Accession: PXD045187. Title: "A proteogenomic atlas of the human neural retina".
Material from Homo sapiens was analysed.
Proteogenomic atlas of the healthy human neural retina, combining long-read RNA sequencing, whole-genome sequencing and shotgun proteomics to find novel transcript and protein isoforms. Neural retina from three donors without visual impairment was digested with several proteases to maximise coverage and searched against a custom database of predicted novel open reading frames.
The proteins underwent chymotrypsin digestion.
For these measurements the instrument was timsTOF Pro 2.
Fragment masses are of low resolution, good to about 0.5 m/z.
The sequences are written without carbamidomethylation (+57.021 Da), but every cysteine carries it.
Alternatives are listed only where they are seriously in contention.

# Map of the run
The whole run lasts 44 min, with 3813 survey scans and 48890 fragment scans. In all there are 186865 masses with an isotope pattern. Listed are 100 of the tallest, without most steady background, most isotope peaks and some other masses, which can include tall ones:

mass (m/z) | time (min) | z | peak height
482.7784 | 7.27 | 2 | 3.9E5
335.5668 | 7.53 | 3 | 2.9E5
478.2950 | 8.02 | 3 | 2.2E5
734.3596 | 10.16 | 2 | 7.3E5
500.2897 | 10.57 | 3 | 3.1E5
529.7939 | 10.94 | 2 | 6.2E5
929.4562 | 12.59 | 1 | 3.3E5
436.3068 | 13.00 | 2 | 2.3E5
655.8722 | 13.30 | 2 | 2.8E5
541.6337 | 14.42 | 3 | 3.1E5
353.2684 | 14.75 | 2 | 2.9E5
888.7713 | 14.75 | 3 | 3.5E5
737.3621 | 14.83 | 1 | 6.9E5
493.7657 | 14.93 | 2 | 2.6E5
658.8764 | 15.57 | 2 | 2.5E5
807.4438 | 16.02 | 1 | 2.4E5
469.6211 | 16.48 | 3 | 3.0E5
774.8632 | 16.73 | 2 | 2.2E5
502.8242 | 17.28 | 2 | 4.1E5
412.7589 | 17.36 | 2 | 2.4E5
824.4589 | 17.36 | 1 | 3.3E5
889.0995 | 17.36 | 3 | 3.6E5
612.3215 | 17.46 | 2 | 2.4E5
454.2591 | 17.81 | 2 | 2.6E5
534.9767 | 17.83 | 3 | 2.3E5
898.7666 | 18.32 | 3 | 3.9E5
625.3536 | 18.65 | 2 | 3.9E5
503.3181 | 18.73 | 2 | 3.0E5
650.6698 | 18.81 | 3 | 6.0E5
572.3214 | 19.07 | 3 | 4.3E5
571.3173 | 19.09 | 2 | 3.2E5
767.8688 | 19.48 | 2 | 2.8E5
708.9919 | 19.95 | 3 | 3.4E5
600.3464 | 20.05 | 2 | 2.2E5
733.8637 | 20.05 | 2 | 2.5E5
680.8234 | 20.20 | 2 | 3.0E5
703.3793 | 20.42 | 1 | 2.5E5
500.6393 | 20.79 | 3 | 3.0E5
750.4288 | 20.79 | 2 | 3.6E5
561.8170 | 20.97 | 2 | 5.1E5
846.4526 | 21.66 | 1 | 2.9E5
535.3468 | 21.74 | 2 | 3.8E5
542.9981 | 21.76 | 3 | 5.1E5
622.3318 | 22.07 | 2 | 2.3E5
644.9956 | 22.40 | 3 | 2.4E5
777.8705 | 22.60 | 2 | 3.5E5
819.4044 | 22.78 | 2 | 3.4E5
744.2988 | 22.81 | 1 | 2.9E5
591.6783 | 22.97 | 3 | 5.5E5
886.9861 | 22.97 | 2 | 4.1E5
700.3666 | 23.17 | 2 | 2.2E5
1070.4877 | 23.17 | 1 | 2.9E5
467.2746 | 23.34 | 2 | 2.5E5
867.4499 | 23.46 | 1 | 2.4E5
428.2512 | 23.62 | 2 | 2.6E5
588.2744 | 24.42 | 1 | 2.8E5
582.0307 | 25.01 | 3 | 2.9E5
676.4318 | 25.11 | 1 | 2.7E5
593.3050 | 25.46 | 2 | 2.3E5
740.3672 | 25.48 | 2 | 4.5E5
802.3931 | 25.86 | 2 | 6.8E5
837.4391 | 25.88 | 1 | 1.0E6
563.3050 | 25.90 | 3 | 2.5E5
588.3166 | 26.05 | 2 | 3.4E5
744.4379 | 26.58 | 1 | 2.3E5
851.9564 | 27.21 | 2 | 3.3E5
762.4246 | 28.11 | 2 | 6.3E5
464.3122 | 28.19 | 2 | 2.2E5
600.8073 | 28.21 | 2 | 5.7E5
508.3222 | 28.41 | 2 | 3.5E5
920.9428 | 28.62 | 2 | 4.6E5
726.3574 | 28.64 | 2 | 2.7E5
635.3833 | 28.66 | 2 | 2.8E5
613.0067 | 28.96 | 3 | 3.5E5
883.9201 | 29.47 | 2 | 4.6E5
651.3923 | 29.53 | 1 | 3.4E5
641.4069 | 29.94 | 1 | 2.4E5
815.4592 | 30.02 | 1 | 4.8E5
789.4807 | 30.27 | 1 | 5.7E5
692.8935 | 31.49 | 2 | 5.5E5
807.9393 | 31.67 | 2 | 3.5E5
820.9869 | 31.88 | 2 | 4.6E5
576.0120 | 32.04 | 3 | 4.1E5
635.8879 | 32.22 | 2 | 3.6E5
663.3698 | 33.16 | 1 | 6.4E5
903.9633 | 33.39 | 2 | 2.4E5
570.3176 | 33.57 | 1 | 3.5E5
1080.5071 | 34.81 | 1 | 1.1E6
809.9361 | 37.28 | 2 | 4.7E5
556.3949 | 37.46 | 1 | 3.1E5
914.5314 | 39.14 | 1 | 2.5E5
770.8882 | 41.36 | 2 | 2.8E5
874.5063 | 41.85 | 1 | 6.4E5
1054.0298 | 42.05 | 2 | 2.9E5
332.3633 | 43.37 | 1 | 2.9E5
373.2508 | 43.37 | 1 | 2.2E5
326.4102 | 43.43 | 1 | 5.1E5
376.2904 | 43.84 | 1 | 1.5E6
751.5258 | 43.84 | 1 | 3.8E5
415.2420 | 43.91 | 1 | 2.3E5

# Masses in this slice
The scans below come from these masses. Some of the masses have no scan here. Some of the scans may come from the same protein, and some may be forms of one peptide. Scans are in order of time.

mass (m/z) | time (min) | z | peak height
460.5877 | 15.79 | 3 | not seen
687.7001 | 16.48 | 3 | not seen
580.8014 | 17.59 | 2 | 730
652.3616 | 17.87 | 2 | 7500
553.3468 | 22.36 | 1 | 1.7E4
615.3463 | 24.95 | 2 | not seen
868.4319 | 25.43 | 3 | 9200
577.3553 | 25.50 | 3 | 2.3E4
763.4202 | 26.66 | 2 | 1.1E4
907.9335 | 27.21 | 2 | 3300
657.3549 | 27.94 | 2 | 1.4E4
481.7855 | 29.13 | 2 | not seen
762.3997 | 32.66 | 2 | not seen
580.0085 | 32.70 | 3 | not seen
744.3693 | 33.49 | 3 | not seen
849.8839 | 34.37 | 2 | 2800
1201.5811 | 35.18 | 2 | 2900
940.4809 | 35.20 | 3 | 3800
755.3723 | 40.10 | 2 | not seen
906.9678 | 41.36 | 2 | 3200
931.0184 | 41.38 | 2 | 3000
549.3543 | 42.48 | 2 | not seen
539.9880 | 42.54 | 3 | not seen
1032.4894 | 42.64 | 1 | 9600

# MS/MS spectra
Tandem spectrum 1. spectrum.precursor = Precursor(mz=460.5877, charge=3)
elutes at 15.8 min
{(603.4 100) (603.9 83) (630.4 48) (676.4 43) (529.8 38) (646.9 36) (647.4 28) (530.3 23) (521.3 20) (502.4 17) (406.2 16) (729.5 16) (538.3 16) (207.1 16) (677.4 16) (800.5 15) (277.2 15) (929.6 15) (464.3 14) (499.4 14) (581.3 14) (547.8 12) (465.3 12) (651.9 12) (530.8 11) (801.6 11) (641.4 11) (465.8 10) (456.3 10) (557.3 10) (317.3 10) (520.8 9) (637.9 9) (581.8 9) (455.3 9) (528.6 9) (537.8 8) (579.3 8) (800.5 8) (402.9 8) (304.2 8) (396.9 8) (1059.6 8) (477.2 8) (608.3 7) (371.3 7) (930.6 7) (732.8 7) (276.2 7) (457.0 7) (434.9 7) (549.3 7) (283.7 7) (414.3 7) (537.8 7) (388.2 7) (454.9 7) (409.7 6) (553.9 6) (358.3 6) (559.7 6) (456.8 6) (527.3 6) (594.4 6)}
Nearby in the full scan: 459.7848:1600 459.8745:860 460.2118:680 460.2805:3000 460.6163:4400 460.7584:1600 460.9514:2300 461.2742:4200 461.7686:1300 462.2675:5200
Matched peaks: 317.3 -> y3 +GKL, 502.4 -> y5 +GK, 630.4 -> y6 +K, 729.5 -> y7 +V, 800.5 -> y8 +A, 929.6 -> y9 +E, 529.8 -> y10(2+) +E, 603.4 -> y11(2+) +F, 646.9 -> y12(2+) +S, 456.3 -> y9-18(2+), 520.8 -> y10-18(2+), 594.4 -> y11-18(2+), 637.9 -> y12-18(2+), 304.2 -> b3-18, 930.6 -> y9 iso1
Interpretation: SSFEEAVKGKGKL [almost certain, 99%]
Source protein: Receptor-type tyrosine-protein phosphatase zeta (PTPRZ1, P23471)

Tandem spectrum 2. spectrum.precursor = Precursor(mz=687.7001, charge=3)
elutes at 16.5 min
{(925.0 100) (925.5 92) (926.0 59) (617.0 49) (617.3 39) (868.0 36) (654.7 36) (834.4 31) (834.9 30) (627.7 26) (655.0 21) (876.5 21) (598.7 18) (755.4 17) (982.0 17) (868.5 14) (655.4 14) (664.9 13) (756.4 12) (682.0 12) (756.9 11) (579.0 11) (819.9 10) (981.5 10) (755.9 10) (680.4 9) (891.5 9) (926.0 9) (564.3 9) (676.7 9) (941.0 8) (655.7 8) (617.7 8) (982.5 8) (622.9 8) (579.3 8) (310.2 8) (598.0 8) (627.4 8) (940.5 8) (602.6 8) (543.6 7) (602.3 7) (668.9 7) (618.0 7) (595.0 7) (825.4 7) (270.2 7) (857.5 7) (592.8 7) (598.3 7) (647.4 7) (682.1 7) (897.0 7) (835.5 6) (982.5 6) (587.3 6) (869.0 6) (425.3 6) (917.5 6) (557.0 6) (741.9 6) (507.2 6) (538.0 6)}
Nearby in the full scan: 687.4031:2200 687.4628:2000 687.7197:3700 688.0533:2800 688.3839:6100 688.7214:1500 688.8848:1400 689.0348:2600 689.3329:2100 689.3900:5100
Matched peaks: 310.2 -> y2 +KY, 755.4 -> y13(2+), 868.0 -> y16(2+) +PGA, 925.0 -> y18(2+) +GG, 617.0 -> y18(3+), 981.5 -> y19(2+) +L, 654.7 -> y19(3+), 270.2 -> b3 +VLG, 876.5 -> b18(2+), 941.0 -> b19(2+) +K, 627.7 -> b14(2+) or b19(3+), 682.0 -> prec-18(3+)
Interpretation: VLGGPGAGKGTQCARIVEKY [highly likely, 90%]
Source protein: UMP-CMP kinase (CMPK1, P30085)

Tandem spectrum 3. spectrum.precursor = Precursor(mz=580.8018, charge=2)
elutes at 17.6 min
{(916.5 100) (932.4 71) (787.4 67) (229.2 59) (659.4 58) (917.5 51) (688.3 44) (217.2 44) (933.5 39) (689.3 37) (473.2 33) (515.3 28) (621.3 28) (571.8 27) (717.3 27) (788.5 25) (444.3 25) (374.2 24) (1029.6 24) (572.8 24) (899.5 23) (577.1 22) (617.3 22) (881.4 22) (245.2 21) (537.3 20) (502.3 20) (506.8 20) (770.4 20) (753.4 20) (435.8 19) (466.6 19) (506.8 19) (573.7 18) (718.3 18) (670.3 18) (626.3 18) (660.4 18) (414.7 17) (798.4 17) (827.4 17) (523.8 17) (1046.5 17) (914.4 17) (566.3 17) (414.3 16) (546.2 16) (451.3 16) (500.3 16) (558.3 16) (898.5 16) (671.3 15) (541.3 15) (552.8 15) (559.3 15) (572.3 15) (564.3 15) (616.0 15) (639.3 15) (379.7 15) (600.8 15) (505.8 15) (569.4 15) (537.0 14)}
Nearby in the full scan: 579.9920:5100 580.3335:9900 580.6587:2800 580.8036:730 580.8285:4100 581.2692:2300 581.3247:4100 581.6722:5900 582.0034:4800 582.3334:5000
Matched peaks: 229.2 -> y2 +PL, 444.3 -> y4 +KS, 659.4 -> y6 +NT, 787.4 -> y7 +Q, 916.5 -> y8 +E, 245.2 -> b2 +MI, 374.2 -> b3 +E, 502.3 -> b4 +Q, 717.3 -> b6 +NT, 932.4 -> b8 +KS, 770.4 -> y7-17, 898.5 -> y8-18, 899.5 -> y8-17, 827.4 -> b7-18, 914.4 -> b8-18, 217.2 -> a2, 515.3 -> y9(2+) or b9(2+), 1029.6 -> y9 or b9, 571.8 -> prec-18(2+), 660.4 -> y6 iso1, 788.5 -> y7 iso1, 917.5 -> y8 iso1, 933.5 -> b8 iso1
Interpretation: MIEQNTKSPL [almost certain, 99%]
Source protein: Alpha-1-antitrypsin (SERPINA1, P01009)

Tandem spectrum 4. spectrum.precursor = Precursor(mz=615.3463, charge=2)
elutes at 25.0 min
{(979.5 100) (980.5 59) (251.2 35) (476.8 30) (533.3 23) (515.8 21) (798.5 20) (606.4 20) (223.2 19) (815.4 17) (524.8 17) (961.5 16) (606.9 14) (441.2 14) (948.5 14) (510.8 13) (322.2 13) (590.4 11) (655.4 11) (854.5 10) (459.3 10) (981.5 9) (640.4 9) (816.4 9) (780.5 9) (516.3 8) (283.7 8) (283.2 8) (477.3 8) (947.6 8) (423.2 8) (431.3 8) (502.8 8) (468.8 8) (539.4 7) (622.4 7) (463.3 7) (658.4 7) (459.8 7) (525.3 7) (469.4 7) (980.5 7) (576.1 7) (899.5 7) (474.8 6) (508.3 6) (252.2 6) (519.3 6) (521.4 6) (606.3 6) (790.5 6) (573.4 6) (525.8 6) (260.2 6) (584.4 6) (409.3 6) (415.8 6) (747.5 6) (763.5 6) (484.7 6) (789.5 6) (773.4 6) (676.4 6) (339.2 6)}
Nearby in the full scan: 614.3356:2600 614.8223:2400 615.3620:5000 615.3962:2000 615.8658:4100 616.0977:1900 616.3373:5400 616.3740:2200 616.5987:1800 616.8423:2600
Matched peaks: 283.2 -> y2 +TY, 441.2 -> y4 +TG, 979.5 -> y9, 251.2 -> b2 +HL, 676.4 -> b6, 789.5 -> b7 +I, 947.6 -> b9 +TG, 524.8 -> b10(2+) +T, 322.2 -> y3-18, 423.2 -> y4-18, 961.5 -> y9-18, 459.3 -> b4-17, 658.4 -> b6-18, 223.2 -> a2, 606.4 -> prec-18(2+), 980.5 -> y9 iso1
Interpretation: HLPKLSITGTY [almost certain, 99%]
Source protein: Alpha-1-antitrypsin (SERPINA1, P01009)

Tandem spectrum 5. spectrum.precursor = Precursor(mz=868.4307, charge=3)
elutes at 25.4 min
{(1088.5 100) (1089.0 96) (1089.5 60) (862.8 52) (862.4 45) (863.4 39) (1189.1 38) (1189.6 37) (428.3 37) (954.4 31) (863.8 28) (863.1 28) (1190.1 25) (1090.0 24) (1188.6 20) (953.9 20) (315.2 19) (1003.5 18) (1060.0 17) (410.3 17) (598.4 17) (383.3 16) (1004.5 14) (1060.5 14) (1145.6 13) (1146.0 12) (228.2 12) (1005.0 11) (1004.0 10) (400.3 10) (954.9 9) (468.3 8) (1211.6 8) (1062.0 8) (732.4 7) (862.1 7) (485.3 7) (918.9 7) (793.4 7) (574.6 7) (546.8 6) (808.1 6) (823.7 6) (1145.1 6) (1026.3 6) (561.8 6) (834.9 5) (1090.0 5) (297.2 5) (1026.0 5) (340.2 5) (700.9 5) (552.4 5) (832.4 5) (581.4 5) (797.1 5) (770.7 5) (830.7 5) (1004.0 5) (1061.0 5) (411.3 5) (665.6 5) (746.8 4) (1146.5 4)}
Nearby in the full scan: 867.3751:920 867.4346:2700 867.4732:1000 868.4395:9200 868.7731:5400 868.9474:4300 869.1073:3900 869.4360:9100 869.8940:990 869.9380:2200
Matched peaks: 340.2 -> y3 +GTY, 862.1 -> y15(2+), 953.9 -> y17(2+) +PS, 1003.5 -> y18(2+) +V, 1060.0 -> y19(2+) +I, 1088.5 -> y20(2+) +G, 1145.6 -> y21(2+) +I, 1189.1 -> y22(2+) +S, 228.2 -> b2 +IN, 315.2 -> b3 +S, 428.3 -> b4 +I, 485.3 -> b5 +G, 598.4 -> b6 +I, 1211.6 -> b23(2+), 297.2 -> b3-18, 410.3 -> b4-18, 468.3 -> b5-17, 581.4 -> b6-17, 400.3 -> a4, 862.8 -> prec-18(3+)
Interpretation: INSIGIVPSVREKEDPEPSTDGTY [highly likely, 90%]
Source protein: Prenylcysteine oxidase 1 (PCYOX1, Q9UHG3)

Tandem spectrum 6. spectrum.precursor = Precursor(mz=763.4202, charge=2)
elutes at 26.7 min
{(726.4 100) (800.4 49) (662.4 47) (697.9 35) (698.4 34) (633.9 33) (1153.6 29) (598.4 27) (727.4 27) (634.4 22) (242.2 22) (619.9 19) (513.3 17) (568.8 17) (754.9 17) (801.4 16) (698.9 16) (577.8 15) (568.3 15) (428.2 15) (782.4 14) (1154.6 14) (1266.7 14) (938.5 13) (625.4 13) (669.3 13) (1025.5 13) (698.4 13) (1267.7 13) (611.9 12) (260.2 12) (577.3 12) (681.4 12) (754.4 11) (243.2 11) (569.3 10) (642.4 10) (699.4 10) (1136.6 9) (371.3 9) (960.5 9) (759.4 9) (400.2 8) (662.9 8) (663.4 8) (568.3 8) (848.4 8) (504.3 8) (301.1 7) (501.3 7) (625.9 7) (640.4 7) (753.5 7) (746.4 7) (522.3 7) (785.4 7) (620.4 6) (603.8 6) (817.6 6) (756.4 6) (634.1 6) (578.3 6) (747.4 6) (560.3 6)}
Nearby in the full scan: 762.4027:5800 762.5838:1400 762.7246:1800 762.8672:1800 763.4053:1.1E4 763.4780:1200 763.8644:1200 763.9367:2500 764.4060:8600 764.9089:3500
Matched peaks: 260.2 -> y2 +QL, 501.3 -> y4 +QL, 800.4 -> y7 +PDS, 371.3 -> b3 +LRT, 598.4 -> b5 +LN, 726.4 -> b6 +Q, 938.5 -> b8 +PD, 1025.5 -> b9 +S, 1153.6 -> b10 +Q, 577.3 -> b10(2+), 1266.7 -> b11 +L, 633.9 -> b11(2+), 782.4 -> y7-18, 1136.6 -> b10-17, 242.2 -> a2 or y2-18, 697.9 -> b12(2+) or y12-18(2+), 754.4 -> prec-18(2+), 727.4 -> b6 iso1, 801.4 -> y7 iso1, 1154.6 -> b10 iso1, 1267.7 -> b11 iso1
Interpretation: LRTLNQPDSQLQL [almost certain, 99%]
Source protein: Alpha-1-antitrypsin (SERPINA1, P01009)

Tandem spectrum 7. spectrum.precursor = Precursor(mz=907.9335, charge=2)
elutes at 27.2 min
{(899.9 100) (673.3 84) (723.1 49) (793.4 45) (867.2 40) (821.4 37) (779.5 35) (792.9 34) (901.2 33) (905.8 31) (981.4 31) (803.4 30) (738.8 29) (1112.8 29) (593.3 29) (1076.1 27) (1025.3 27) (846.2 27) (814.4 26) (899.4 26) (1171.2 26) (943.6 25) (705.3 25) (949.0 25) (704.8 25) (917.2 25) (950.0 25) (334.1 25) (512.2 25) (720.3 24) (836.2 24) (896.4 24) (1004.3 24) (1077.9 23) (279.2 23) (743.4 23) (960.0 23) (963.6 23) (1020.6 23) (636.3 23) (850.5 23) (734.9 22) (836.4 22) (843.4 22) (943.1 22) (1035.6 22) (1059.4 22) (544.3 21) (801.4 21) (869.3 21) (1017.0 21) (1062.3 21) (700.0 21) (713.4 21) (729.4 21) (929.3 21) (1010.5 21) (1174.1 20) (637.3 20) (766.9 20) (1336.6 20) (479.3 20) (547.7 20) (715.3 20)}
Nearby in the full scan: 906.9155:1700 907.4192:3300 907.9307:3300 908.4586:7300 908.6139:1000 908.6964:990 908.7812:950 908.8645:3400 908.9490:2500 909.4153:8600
Matched peaks: 479.3 -> y4, 779.5 -> y8, 850.5 -> y9 +A, 636.3 -> y12(2+) +EYE, 792.9 -> y15(2+) +QGQ, 544.3 -> b5, 673.3 -> b6 +E, 836.2 -> b7 +Y, 1336.6 -> b13
Interpretation: MVQGQEYEAGGSVIHPL [almost certain, 99%]
Source protein: Prenylcysteine oxidase 1 (PCYOX1, Q9UHG3)

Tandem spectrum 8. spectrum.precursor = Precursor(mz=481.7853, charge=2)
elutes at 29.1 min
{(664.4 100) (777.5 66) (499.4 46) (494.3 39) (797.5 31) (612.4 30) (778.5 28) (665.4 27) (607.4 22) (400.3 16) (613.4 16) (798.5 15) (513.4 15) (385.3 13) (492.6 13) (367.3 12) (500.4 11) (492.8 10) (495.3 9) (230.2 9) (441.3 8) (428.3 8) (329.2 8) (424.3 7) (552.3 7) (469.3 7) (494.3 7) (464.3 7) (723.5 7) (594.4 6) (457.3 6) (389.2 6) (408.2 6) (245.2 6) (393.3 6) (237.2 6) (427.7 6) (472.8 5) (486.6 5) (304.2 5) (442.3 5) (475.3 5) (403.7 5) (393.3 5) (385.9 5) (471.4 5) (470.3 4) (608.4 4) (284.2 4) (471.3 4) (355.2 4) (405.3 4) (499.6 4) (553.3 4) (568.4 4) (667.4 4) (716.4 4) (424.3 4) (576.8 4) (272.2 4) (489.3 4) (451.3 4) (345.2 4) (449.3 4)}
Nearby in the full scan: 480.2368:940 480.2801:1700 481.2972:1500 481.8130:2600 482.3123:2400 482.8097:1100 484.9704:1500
Matched peaks: 393.3 -> y3 +KVF, 494.3 -> y4 +T, 607.4 -> y5 +I, 664.4 -> y6 +G, 777.5 -> y7 +L, 469.3 -> b5, 797.5 -> b8 +TKV, 451.3 -> b5-18, 552.3 -> b6-18, 441.3 -> a5, 608.4 -> y5 iso1, 665.4 -> y6 iso1, 778.5 -> y7 iso1, 798.5 -> b8 iso1
Interpretation: GQLGITKVF [almost certain, 99%]
Source protein: Alpha-1-antitrypsin (SERPINA1, P01009)

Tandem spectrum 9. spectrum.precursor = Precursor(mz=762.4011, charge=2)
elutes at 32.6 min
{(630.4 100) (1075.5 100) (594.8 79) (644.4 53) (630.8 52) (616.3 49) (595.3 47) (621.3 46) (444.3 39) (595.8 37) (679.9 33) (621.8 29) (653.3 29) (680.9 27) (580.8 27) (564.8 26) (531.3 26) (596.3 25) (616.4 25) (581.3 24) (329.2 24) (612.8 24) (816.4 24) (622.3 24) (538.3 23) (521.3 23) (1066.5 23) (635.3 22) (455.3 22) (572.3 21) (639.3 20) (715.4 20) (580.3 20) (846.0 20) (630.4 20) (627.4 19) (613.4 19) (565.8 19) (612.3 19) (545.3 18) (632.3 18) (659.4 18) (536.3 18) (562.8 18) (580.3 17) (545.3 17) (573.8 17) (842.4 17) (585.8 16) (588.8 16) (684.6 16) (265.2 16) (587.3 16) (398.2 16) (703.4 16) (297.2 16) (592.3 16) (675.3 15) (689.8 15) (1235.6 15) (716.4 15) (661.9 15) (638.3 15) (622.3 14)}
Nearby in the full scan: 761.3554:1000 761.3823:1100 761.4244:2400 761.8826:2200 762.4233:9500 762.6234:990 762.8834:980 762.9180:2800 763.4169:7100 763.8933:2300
Matched peaks: 265.2 -> y2 +VF, 444.3 -> b4, 531.3 -> b5 +S, 644.4 -> b6 +I, 1075.5 -> b10, 594.8 -> b11(2+) +L, 630.4 -> b12(2+) +A, 679.9 -> b13(2+) +V, 627.4 -> b6-17, 842.4 -> b8-18, 616.3 -> a6
Interpretation: KDTVSISESQLAVF [almost certain, 98%]
Source protein: Receptor-type tyrosine-protein phosphatase zeta (PTPRZ1, P23471)

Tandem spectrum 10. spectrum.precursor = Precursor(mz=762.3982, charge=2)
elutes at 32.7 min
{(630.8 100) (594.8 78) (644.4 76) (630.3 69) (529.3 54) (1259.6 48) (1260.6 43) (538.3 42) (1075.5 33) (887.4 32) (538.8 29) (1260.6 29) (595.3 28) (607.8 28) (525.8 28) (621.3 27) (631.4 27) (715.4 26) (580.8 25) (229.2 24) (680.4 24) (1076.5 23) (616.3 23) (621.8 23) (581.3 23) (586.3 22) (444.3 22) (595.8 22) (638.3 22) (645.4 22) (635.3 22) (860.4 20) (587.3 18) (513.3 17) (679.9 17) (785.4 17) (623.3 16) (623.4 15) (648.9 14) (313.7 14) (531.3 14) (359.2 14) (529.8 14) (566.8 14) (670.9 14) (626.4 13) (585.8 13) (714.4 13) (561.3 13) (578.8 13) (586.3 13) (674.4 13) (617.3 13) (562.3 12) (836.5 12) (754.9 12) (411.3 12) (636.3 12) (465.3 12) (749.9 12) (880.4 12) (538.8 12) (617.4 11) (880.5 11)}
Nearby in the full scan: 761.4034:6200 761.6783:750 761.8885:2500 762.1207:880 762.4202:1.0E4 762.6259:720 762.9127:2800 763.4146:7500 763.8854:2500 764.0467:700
Same precursor as scan 9 and at about the same time. Shared peaks include that scan's b4, b5, b6, b10, b11(2+) and b12(2+).
Matched peaks: 880.4 -> y8, 444.3 -> b4, 531.3 -> b5 +S, 644.4 -> b6 +I, 860.4 -> b8 +SE, 1075.5 -> b10 +SQ, 538.3 -> b10(2+), 594.8 -> b11(2+) +L, 1259.6 -> b12 +A, 630.3 -> b12(2+), 513.3 -> b5-18, 626.4 -> b6-18, 714.4 -> b7-17, 616.3 -> a6, 645.4 -> b6 iso1, 1076.5 -> b10 iso1, 1260.6 -> b12 iso1
Interpretation: KDTVSISESQLAVF [almost certain, 99%]
Source protein: Receptor-type tyrosine-protein phosphatase zeta (PTPRZ1, P23471)

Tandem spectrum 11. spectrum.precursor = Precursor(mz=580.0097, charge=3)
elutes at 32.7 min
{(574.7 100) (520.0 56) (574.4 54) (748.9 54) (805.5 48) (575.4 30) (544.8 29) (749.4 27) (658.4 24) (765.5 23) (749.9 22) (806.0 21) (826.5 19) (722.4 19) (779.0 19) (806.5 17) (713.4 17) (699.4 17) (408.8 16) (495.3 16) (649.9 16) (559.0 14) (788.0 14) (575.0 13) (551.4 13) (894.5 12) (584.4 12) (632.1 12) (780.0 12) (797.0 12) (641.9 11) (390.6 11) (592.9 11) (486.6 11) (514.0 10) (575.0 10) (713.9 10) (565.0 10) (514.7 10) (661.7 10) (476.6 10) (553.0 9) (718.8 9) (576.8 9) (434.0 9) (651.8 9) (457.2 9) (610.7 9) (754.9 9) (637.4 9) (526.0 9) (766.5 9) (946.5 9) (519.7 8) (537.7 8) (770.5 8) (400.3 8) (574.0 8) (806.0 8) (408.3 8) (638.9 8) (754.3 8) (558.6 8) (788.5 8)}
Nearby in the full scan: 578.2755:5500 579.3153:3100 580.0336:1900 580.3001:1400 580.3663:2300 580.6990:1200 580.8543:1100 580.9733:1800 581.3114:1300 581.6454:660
Matched peaks: 551.4 -> y4, 765.5 -> y6 +DV, 894.5 -> y7 +E, 641.9 -> y10(2+) +KFL, 699.4 -> y11(2+) +D, 748.9 -> y12(2+) +V, 805.5 -> y13(2+) +L, 584.4 -> b5, 544.8 -> b9(2+), 658.4 -> b11(2+) +VK, 722.4 -> b12(2+) +K, 779.0 -> b13(2+) +L, 520.0 -> b13(3+), 713.4 -> b6-18 or b12-18(2+), 574.4 -> prec-18(3+), 766.5 -> y6 iso1
Interpretation: KLVDKFLEDVKKLY [almost certain, 99%]
Source protein: Alpha-1-antitrypsin (SERPINA1, P01009)

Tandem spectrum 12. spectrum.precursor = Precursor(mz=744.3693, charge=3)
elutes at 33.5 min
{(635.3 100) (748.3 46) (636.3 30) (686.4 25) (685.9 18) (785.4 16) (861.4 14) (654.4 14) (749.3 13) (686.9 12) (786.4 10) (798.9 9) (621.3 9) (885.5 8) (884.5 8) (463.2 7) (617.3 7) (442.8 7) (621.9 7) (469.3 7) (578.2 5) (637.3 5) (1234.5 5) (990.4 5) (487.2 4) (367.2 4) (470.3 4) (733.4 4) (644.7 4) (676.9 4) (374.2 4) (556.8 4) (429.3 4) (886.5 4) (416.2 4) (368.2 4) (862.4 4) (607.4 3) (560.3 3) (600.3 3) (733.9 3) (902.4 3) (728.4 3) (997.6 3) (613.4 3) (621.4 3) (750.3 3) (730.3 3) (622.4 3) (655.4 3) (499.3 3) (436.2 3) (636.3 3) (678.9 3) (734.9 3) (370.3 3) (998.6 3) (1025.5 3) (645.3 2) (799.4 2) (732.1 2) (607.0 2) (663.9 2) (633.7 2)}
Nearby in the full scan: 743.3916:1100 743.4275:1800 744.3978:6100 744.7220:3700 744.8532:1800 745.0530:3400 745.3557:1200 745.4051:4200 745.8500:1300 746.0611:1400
Matched peaks: 463.2 -> y4, 578.2 -> y5 +D, 635.3 -> y6 +G, 748.3 -> y7 +L, 861.4 -> y8 +L, 990.4 -> y9 +E, 1234.5 -> y11 +DE, 469.3 -> b4, 654.4 -> b6 +GQ, 785.4 -> b7 +M, 884.5 -> b8 +V, 442.8 -> b8(2+), 997.6 -> b9 +I, 499.3 -> b9(2+), 556.8 -> b10(2+) +D, 621.3 -> b11(2+) +E, 685.9 -> b12(2+) +E, 798.9 -> b14(2+) +LL, 1025.5 -> b19(2+), 617.3 -> y6-18, 730.3 -> y7-18, 636.3 -> y6 iso1, 655.4 -> b6 iso1, 749.3 -> y7 iso1, 786.4 -> b7 iso1, 862.4 -> y8 iso1, 998.6 -> b9 iso1
Interpretation: KQVLGQMVIDEELLGDGHSY [almost certain, 99%]
Source protein: Proteasome subunit beta type-4 (PSMB4, P28070)

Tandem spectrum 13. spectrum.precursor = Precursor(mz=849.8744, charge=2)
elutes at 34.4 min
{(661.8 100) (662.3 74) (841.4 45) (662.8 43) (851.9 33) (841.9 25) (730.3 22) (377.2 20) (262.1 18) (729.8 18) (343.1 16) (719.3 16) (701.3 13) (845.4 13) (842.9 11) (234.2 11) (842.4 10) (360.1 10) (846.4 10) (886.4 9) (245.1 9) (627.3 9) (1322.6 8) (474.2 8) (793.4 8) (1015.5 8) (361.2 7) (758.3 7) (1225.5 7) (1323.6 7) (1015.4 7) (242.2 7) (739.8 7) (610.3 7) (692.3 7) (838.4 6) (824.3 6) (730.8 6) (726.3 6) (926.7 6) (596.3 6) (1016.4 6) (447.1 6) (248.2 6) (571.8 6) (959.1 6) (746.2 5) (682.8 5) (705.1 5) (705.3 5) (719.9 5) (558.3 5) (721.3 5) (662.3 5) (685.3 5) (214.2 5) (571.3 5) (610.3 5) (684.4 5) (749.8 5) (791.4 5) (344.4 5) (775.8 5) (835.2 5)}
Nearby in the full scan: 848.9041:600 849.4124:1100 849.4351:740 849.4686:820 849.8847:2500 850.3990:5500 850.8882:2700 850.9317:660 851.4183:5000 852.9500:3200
Matched peaks: 610.3 -> y4, 886.4 -> y6 +EF, 1015.5 -> y7 +E, 1225.5 -> y9 +PI, 1322.6 -> y10 +P, 661.8 -> y10(2+), 719.3 -> y11(2+) +D, 262.1 -> b2 +NF, 377.2 -> b3 +D, 474.2 -> b4 +P, 571.3 -> b5 +P, 684.4 -> b6 +I, 245.1 -> b2-17, 360.1 -> b3-17, 234.2 -> a2, 1016.4 -> y7 iso1, 1323.6 -> y10 iso1
Interpretation: NFDPPIEEFHQYY [almost certain, 99%]
Source protein: Prenylcysteine oxidase 1 (PCYOX1, Q9UHG3)

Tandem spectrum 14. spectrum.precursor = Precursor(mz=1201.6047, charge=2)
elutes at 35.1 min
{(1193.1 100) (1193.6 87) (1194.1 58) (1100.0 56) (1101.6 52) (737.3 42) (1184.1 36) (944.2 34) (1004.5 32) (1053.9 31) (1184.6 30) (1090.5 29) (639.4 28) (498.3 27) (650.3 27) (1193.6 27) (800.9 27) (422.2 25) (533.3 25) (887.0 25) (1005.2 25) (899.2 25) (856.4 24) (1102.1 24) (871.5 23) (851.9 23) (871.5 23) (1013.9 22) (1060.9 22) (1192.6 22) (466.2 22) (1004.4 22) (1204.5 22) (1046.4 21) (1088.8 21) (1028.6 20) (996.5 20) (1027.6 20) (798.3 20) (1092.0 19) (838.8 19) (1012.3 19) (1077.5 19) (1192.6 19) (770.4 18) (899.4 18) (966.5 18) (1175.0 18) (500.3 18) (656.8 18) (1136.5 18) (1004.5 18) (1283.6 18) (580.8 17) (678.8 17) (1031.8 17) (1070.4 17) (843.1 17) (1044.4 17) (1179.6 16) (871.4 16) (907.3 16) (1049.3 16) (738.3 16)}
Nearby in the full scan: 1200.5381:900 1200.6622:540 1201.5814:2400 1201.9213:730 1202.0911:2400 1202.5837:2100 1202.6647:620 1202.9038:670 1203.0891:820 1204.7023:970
Matched peaks: 650.3 -> y5, 737.3 -> y6 +S, 1004.5 -> y9 +GPL, 871.5 -> b8, 1027.6 -> b10 +GV, 1193.1 -> prec-18(2+), 1193.6 -> prec-17(2+), 738.3 -> y6 iso1
Interpretation: QIATVTEKGVEIEGPLSTETNW [highly likely, 90%]
Source protein: Proteasome subunit beta type-4 (PSMB4, P28070)

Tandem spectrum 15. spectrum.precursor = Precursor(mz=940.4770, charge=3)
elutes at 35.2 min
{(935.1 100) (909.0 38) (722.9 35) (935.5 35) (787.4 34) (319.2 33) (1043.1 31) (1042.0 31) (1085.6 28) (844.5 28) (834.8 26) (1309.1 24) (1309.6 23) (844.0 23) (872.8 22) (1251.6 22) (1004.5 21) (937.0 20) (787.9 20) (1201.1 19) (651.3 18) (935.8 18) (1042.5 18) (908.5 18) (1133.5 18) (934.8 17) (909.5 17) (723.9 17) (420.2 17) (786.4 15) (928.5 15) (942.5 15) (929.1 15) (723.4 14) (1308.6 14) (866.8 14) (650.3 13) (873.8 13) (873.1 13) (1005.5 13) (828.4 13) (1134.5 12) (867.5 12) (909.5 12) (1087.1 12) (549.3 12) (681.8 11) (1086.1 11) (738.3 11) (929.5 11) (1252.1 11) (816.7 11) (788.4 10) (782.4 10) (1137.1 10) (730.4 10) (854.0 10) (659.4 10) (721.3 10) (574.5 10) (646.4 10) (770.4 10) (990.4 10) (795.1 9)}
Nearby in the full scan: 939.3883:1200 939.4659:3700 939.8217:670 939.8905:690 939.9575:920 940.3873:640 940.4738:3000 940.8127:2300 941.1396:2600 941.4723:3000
Matched peaks: 319.2 -> y2 +NW, 420.2 -> y3 +T, 549.3 -> y4 +E, 650.3 -> y5 +T, 1004.5 -> y9, 1133.5 -> y10 +E, 659.4 -> b5, 730.4 -> b6 +A, 722.9 -> b13(2+), 787.4 -> b14(2+) +E, 844.0 -> b15(2+) +I, 908.5 -> b16(2+) +E, 1042.0 -> b19(2+) +GPL, 1085.6 -> b20(2+) +S, 1251.6 -> b23(2+) +TET, 1308.6 -> b24(2+) +N, 934.8 -> prec-18(3+), 1005.5 -> y9 iso1, 1134.5 -> y10 iso1
Interpretation: NRFQIATVTEKGVEIEGPLSTETNW [almost certain, 99%]
Source protein: Proteasome subunit beta type-4 (PSMB4, P28070)

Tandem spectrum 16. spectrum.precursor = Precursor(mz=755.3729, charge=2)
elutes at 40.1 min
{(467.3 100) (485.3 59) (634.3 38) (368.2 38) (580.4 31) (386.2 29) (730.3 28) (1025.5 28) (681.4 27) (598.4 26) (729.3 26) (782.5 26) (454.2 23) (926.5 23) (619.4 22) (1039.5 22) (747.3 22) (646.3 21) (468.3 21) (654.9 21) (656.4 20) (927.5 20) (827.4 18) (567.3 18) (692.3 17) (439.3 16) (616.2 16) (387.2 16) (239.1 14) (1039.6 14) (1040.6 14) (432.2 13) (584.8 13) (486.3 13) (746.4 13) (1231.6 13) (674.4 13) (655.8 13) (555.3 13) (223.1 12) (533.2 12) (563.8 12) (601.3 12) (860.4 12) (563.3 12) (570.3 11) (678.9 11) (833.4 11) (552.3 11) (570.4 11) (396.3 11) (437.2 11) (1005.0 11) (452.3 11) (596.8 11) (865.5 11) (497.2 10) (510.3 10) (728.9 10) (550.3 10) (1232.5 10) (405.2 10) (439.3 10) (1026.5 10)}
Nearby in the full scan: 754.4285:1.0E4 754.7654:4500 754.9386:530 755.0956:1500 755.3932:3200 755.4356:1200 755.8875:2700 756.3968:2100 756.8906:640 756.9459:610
Matched peaks: 1025.5 -> y9, 386.2 -> b4, 485.3 -> b5 +V, 598.4 -> b6 +L, 1231.6 -> b12, 692.3 -> y6-18, 368.2 -> b4-18, 467.3 -> b5-18, 580.4 -> b6-18, 681.4 -> b7-18, 782.5 -> b8-18, 570.3 -> a6, 746.4 -> prec-18(2+), 486.3 -> b5 iso1, 1026.5 -> y9 iso1, 1232.5 -> b12 iso1
Interpretation: GLNTVLTTDNSDLF [highly likely, 90%]
Source protein: Prenylcysteine oxidase 1 (PCYOX1, Q9UHG3)

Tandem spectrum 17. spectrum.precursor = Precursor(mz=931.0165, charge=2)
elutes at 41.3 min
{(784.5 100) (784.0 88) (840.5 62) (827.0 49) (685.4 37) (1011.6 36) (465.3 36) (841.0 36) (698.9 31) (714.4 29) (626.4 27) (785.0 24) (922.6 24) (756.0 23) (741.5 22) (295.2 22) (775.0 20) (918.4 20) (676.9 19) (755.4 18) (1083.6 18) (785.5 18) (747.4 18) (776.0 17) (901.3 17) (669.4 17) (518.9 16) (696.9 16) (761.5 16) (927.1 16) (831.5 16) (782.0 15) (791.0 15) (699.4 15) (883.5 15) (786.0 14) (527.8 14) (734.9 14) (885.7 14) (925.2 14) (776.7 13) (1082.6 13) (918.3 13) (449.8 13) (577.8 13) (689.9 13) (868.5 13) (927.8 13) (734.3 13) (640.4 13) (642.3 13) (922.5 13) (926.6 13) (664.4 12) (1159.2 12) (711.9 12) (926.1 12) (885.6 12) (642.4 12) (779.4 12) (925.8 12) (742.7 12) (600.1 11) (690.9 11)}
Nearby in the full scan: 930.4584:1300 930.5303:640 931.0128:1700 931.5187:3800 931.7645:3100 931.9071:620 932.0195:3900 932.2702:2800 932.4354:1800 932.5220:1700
Matched peaks: 295.2 -> y2 +IY, 465.3 -> y4 +LG, 779.4 -> y8, 626.4 -> b6, 784.5 -> b8 +SA, 883.5 -> b9 +V, 1011.6 -> b10 +Q, 1082.6 -> b11 +A, 698.9 -> b15(2+), 784.0 -> b17(2+) +LG, 840.5 -> b18(2+) +I, 761.5 -> y8-18, 685.4 -> a7
Interpretation: VKDLGLSAVQASGGLLGIY [highly likely, 90%]
Source protein: Prenylcysteine oxidase 1 (PCYOX1, Q9UHG3)

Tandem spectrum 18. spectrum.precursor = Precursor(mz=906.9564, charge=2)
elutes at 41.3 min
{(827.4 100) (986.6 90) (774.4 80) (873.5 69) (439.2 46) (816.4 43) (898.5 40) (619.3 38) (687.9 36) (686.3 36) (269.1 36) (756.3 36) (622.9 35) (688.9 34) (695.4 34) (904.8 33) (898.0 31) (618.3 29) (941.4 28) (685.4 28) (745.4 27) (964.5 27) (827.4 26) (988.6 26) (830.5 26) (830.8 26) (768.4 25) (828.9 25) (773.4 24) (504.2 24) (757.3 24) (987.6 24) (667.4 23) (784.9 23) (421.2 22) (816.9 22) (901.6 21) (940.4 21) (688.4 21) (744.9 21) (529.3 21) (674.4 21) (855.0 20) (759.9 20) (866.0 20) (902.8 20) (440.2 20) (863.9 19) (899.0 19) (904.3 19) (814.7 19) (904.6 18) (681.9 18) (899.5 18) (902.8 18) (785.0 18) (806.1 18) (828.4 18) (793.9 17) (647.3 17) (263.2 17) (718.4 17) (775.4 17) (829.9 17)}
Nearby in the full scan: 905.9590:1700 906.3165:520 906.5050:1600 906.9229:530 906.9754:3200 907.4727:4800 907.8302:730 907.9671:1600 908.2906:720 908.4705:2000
Matched peaks: 269.1 -> y2 +SY, 439.2 -> y4 +LG, 685.4 -> y6 +DM, 756.3 -> y7 +A, 827.4 -> y8 +A, 940.4 -> y9 +I, 828.9 -> y16(2+), 618.3 -> b6, 774.4 -> b8 +GV, 873.5 -> b9 +V, 986.6 -> b10 +I, 687.9 -> b14(2+), 816.4 -> b17(2+) +LGS, 421.2 -> y4-18, 647.3 -> a7, 898.5 -> prec-18(2+), 775.4 -> b8 iso1, 987.6 -> b10 iso1
Interpretation: GVKFEGGVVIAADMLGSY [almost certain, 99%]
Source protein: Proteasome subunit beta type-4 (PSMB4, P28070)

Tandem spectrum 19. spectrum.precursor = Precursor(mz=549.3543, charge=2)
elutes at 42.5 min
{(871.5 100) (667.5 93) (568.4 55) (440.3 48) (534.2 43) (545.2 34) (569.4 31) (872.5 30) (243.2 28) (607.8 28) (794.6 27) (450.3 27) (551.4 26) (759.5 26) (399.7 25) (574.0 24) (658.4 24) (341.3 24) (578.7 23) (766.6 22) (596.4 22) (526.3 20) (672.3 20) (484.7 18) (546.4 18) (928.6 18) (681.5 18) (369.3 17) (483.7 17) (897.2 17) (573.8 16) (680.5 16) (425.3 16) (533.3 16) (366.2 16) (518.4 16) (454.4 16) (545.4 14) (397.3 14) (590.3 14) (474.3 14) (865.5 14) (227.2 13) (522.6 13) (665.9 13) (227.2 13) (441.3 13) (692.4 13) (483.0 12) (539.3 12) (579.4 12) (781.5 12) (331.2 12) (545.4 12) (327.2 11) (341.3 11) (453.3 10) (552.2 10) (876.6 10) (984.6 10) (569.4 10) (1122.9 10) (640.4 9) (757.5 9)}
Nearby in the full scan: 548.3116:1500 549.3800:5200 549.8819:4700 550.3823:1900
Matched peaks: 545.2 -> y4, 658.4 -> y5 +I, 757.5 -> y6 +V, 871.5 -> y7 +N, 984.6 -> y8 +I, 227.2 -> b2 +II, 341.3 -> b3 +N, 440.3 -> b4 +V, 681.5 -> b6 +IK, 794.6 -> b7 +L, 876.6 -> b8-17, 441.3 -> b4 iso1, 872.5 -> y7 iso1
Interpretation: IINVIKLVW [almost certain, 98%]
Source protein: Prenylcysteine oxidase 1 (PCYOX1, Q9UHG3)

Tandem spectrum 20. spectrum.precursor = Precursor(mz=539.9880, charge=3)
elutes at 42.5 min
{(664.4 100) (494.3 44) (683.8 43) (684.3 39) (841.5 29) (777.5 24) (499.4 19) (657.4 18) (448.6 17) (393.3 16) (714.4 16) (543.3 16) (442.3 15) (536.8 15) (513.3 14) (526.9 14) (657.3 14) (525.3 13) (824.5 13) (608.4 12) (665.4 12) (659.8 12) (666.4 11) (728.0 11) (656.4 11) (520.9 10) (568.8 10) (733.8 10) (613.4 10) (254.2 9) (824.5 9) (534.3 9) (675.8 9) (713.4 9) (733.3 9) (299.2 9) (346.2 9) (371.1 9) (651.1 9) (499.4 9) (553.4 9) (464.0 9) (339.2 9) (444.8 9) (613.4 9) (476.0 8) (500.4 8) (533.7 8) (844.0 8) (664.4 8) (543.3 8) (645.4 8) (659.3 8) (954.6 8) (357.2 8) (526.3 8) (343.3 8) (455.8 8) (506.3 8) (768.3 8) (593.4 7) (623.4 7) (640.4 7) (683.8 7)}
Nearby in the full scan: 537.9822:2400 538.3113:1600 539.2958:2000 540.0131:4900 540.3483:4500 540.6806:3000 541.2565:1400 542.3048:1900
Against scan 8, this peptide measures about 655.39 Da heavier. Shared peaks include that scan's y3, y4, y6 and y7.
Matched peaks: 393.3 -> y3 +KVF, 494.3 -> y4 +T, 664.4 -> y6 +GI, 777.5 -> y7 +L, 543.3 -> b5, 656.4 -> b6 +L, 713.4 -> b7 +G, 841.5 -> b8 +Q, 954.6 -> b9 +L, 506.3 -> b10(2+) +G, 613.4 -> b12(2+) +IT, 339.2 -> b3-18, 525.3 -> b5-18, 534.3 -> prec-18(3+)
Interpretation: DLKSVLGQLGITKVF [almost certain, 99%]
Source protein: Alpha-1-antitrypsin (SERPINA1, P01009)

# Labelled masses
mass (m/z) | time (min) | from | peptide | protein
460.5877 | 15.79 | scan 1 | SSFEEAVKGKGKL | PTPRZ1
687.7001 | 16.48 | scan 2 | VLGGPGAGKGTQCARIVEKY | CMPK1
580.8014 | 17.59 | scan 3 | MIEQNTKSPL | SERPINA1
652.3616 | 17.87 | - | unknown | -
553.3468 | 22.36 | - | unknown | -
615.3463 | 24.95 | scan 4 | HLPKLSITGTY | SERPINA1
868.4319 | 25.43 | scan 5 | INSIGIVPSVREKEDPEPSTDGTY | PCYOX1
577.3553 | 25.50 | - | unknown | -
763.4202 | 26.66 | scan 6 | LRTLNQPDSQLQL | SERPINA1
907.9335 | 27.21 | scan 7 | MVQGQEYEAGGSVIHPL | PCYOX1
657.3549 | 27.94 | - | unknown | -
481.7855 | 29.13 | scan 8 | GQLGITKVF | SERPINA1
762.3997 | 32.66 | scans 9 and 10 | KDTVSISESQLAVF | PTPRZ1
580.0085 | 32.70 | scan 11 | KLVDKFLEDVKKLY | SERPINA1
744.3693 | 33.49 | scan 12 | KQVLGQMVIDEELLGDGHSY | PSMB4
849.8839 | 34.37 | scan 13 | NFDPPIEEFHQYY | PCYOX1
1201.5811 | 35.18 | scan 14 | QIATVTEKGVEIEGPLSTETNW | PSMB4
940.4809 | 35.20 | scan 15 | NRFQIATVTEKGVEIEGPLSTETNW | PSMB4
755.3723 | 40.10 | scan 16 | GLNTVLTTDNSDLF | PCYOX1
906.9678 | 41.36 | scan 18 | GVKFEGGVVIAADMLGSY | PSMB4
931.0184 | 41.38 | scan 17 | VKDLGLSAVQASGGLLGIY | PCYOX1
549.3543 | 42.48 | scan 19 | IINVIKLVW | PCYOX1
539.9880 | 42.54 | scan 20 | DLKSVLGQLGITKVF | SERPINA1
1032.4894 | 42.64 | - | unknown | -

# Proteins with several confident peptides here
- Scans 1, 9 and 10: 2 peptides of Receptor-type tyrosine-protein phosphatase zeta (PTPRZ1, P23471). These scans cover residues 164-176 and 250-263 of its 2315 residues.
- Scans 3, 4, 6, 8, 11 and 20: 6 peptides of Alpha-1-antitrypsin (SERPINA1, P01009). These scans cover residues 124-136, 149-162, 311-336 and 398-407 of its 418 residues.
- Scans 5, 7, 13, 16, 17 and 19: 6 peptides of Prenylcysteine oxidase 1 (PCYOX1, Q9UHG3). These scans cover residues 79-95, 103-121, 135-143, 328-340 and 366-403 of its 505 residues.
- Scans 12, 14, 15 and 18: 4 peptides of Proteasome subunit beta type-4 (PSMB4, P28070). These scans cover residues 58-75, 109-128 and 230-254 of its 264 residues.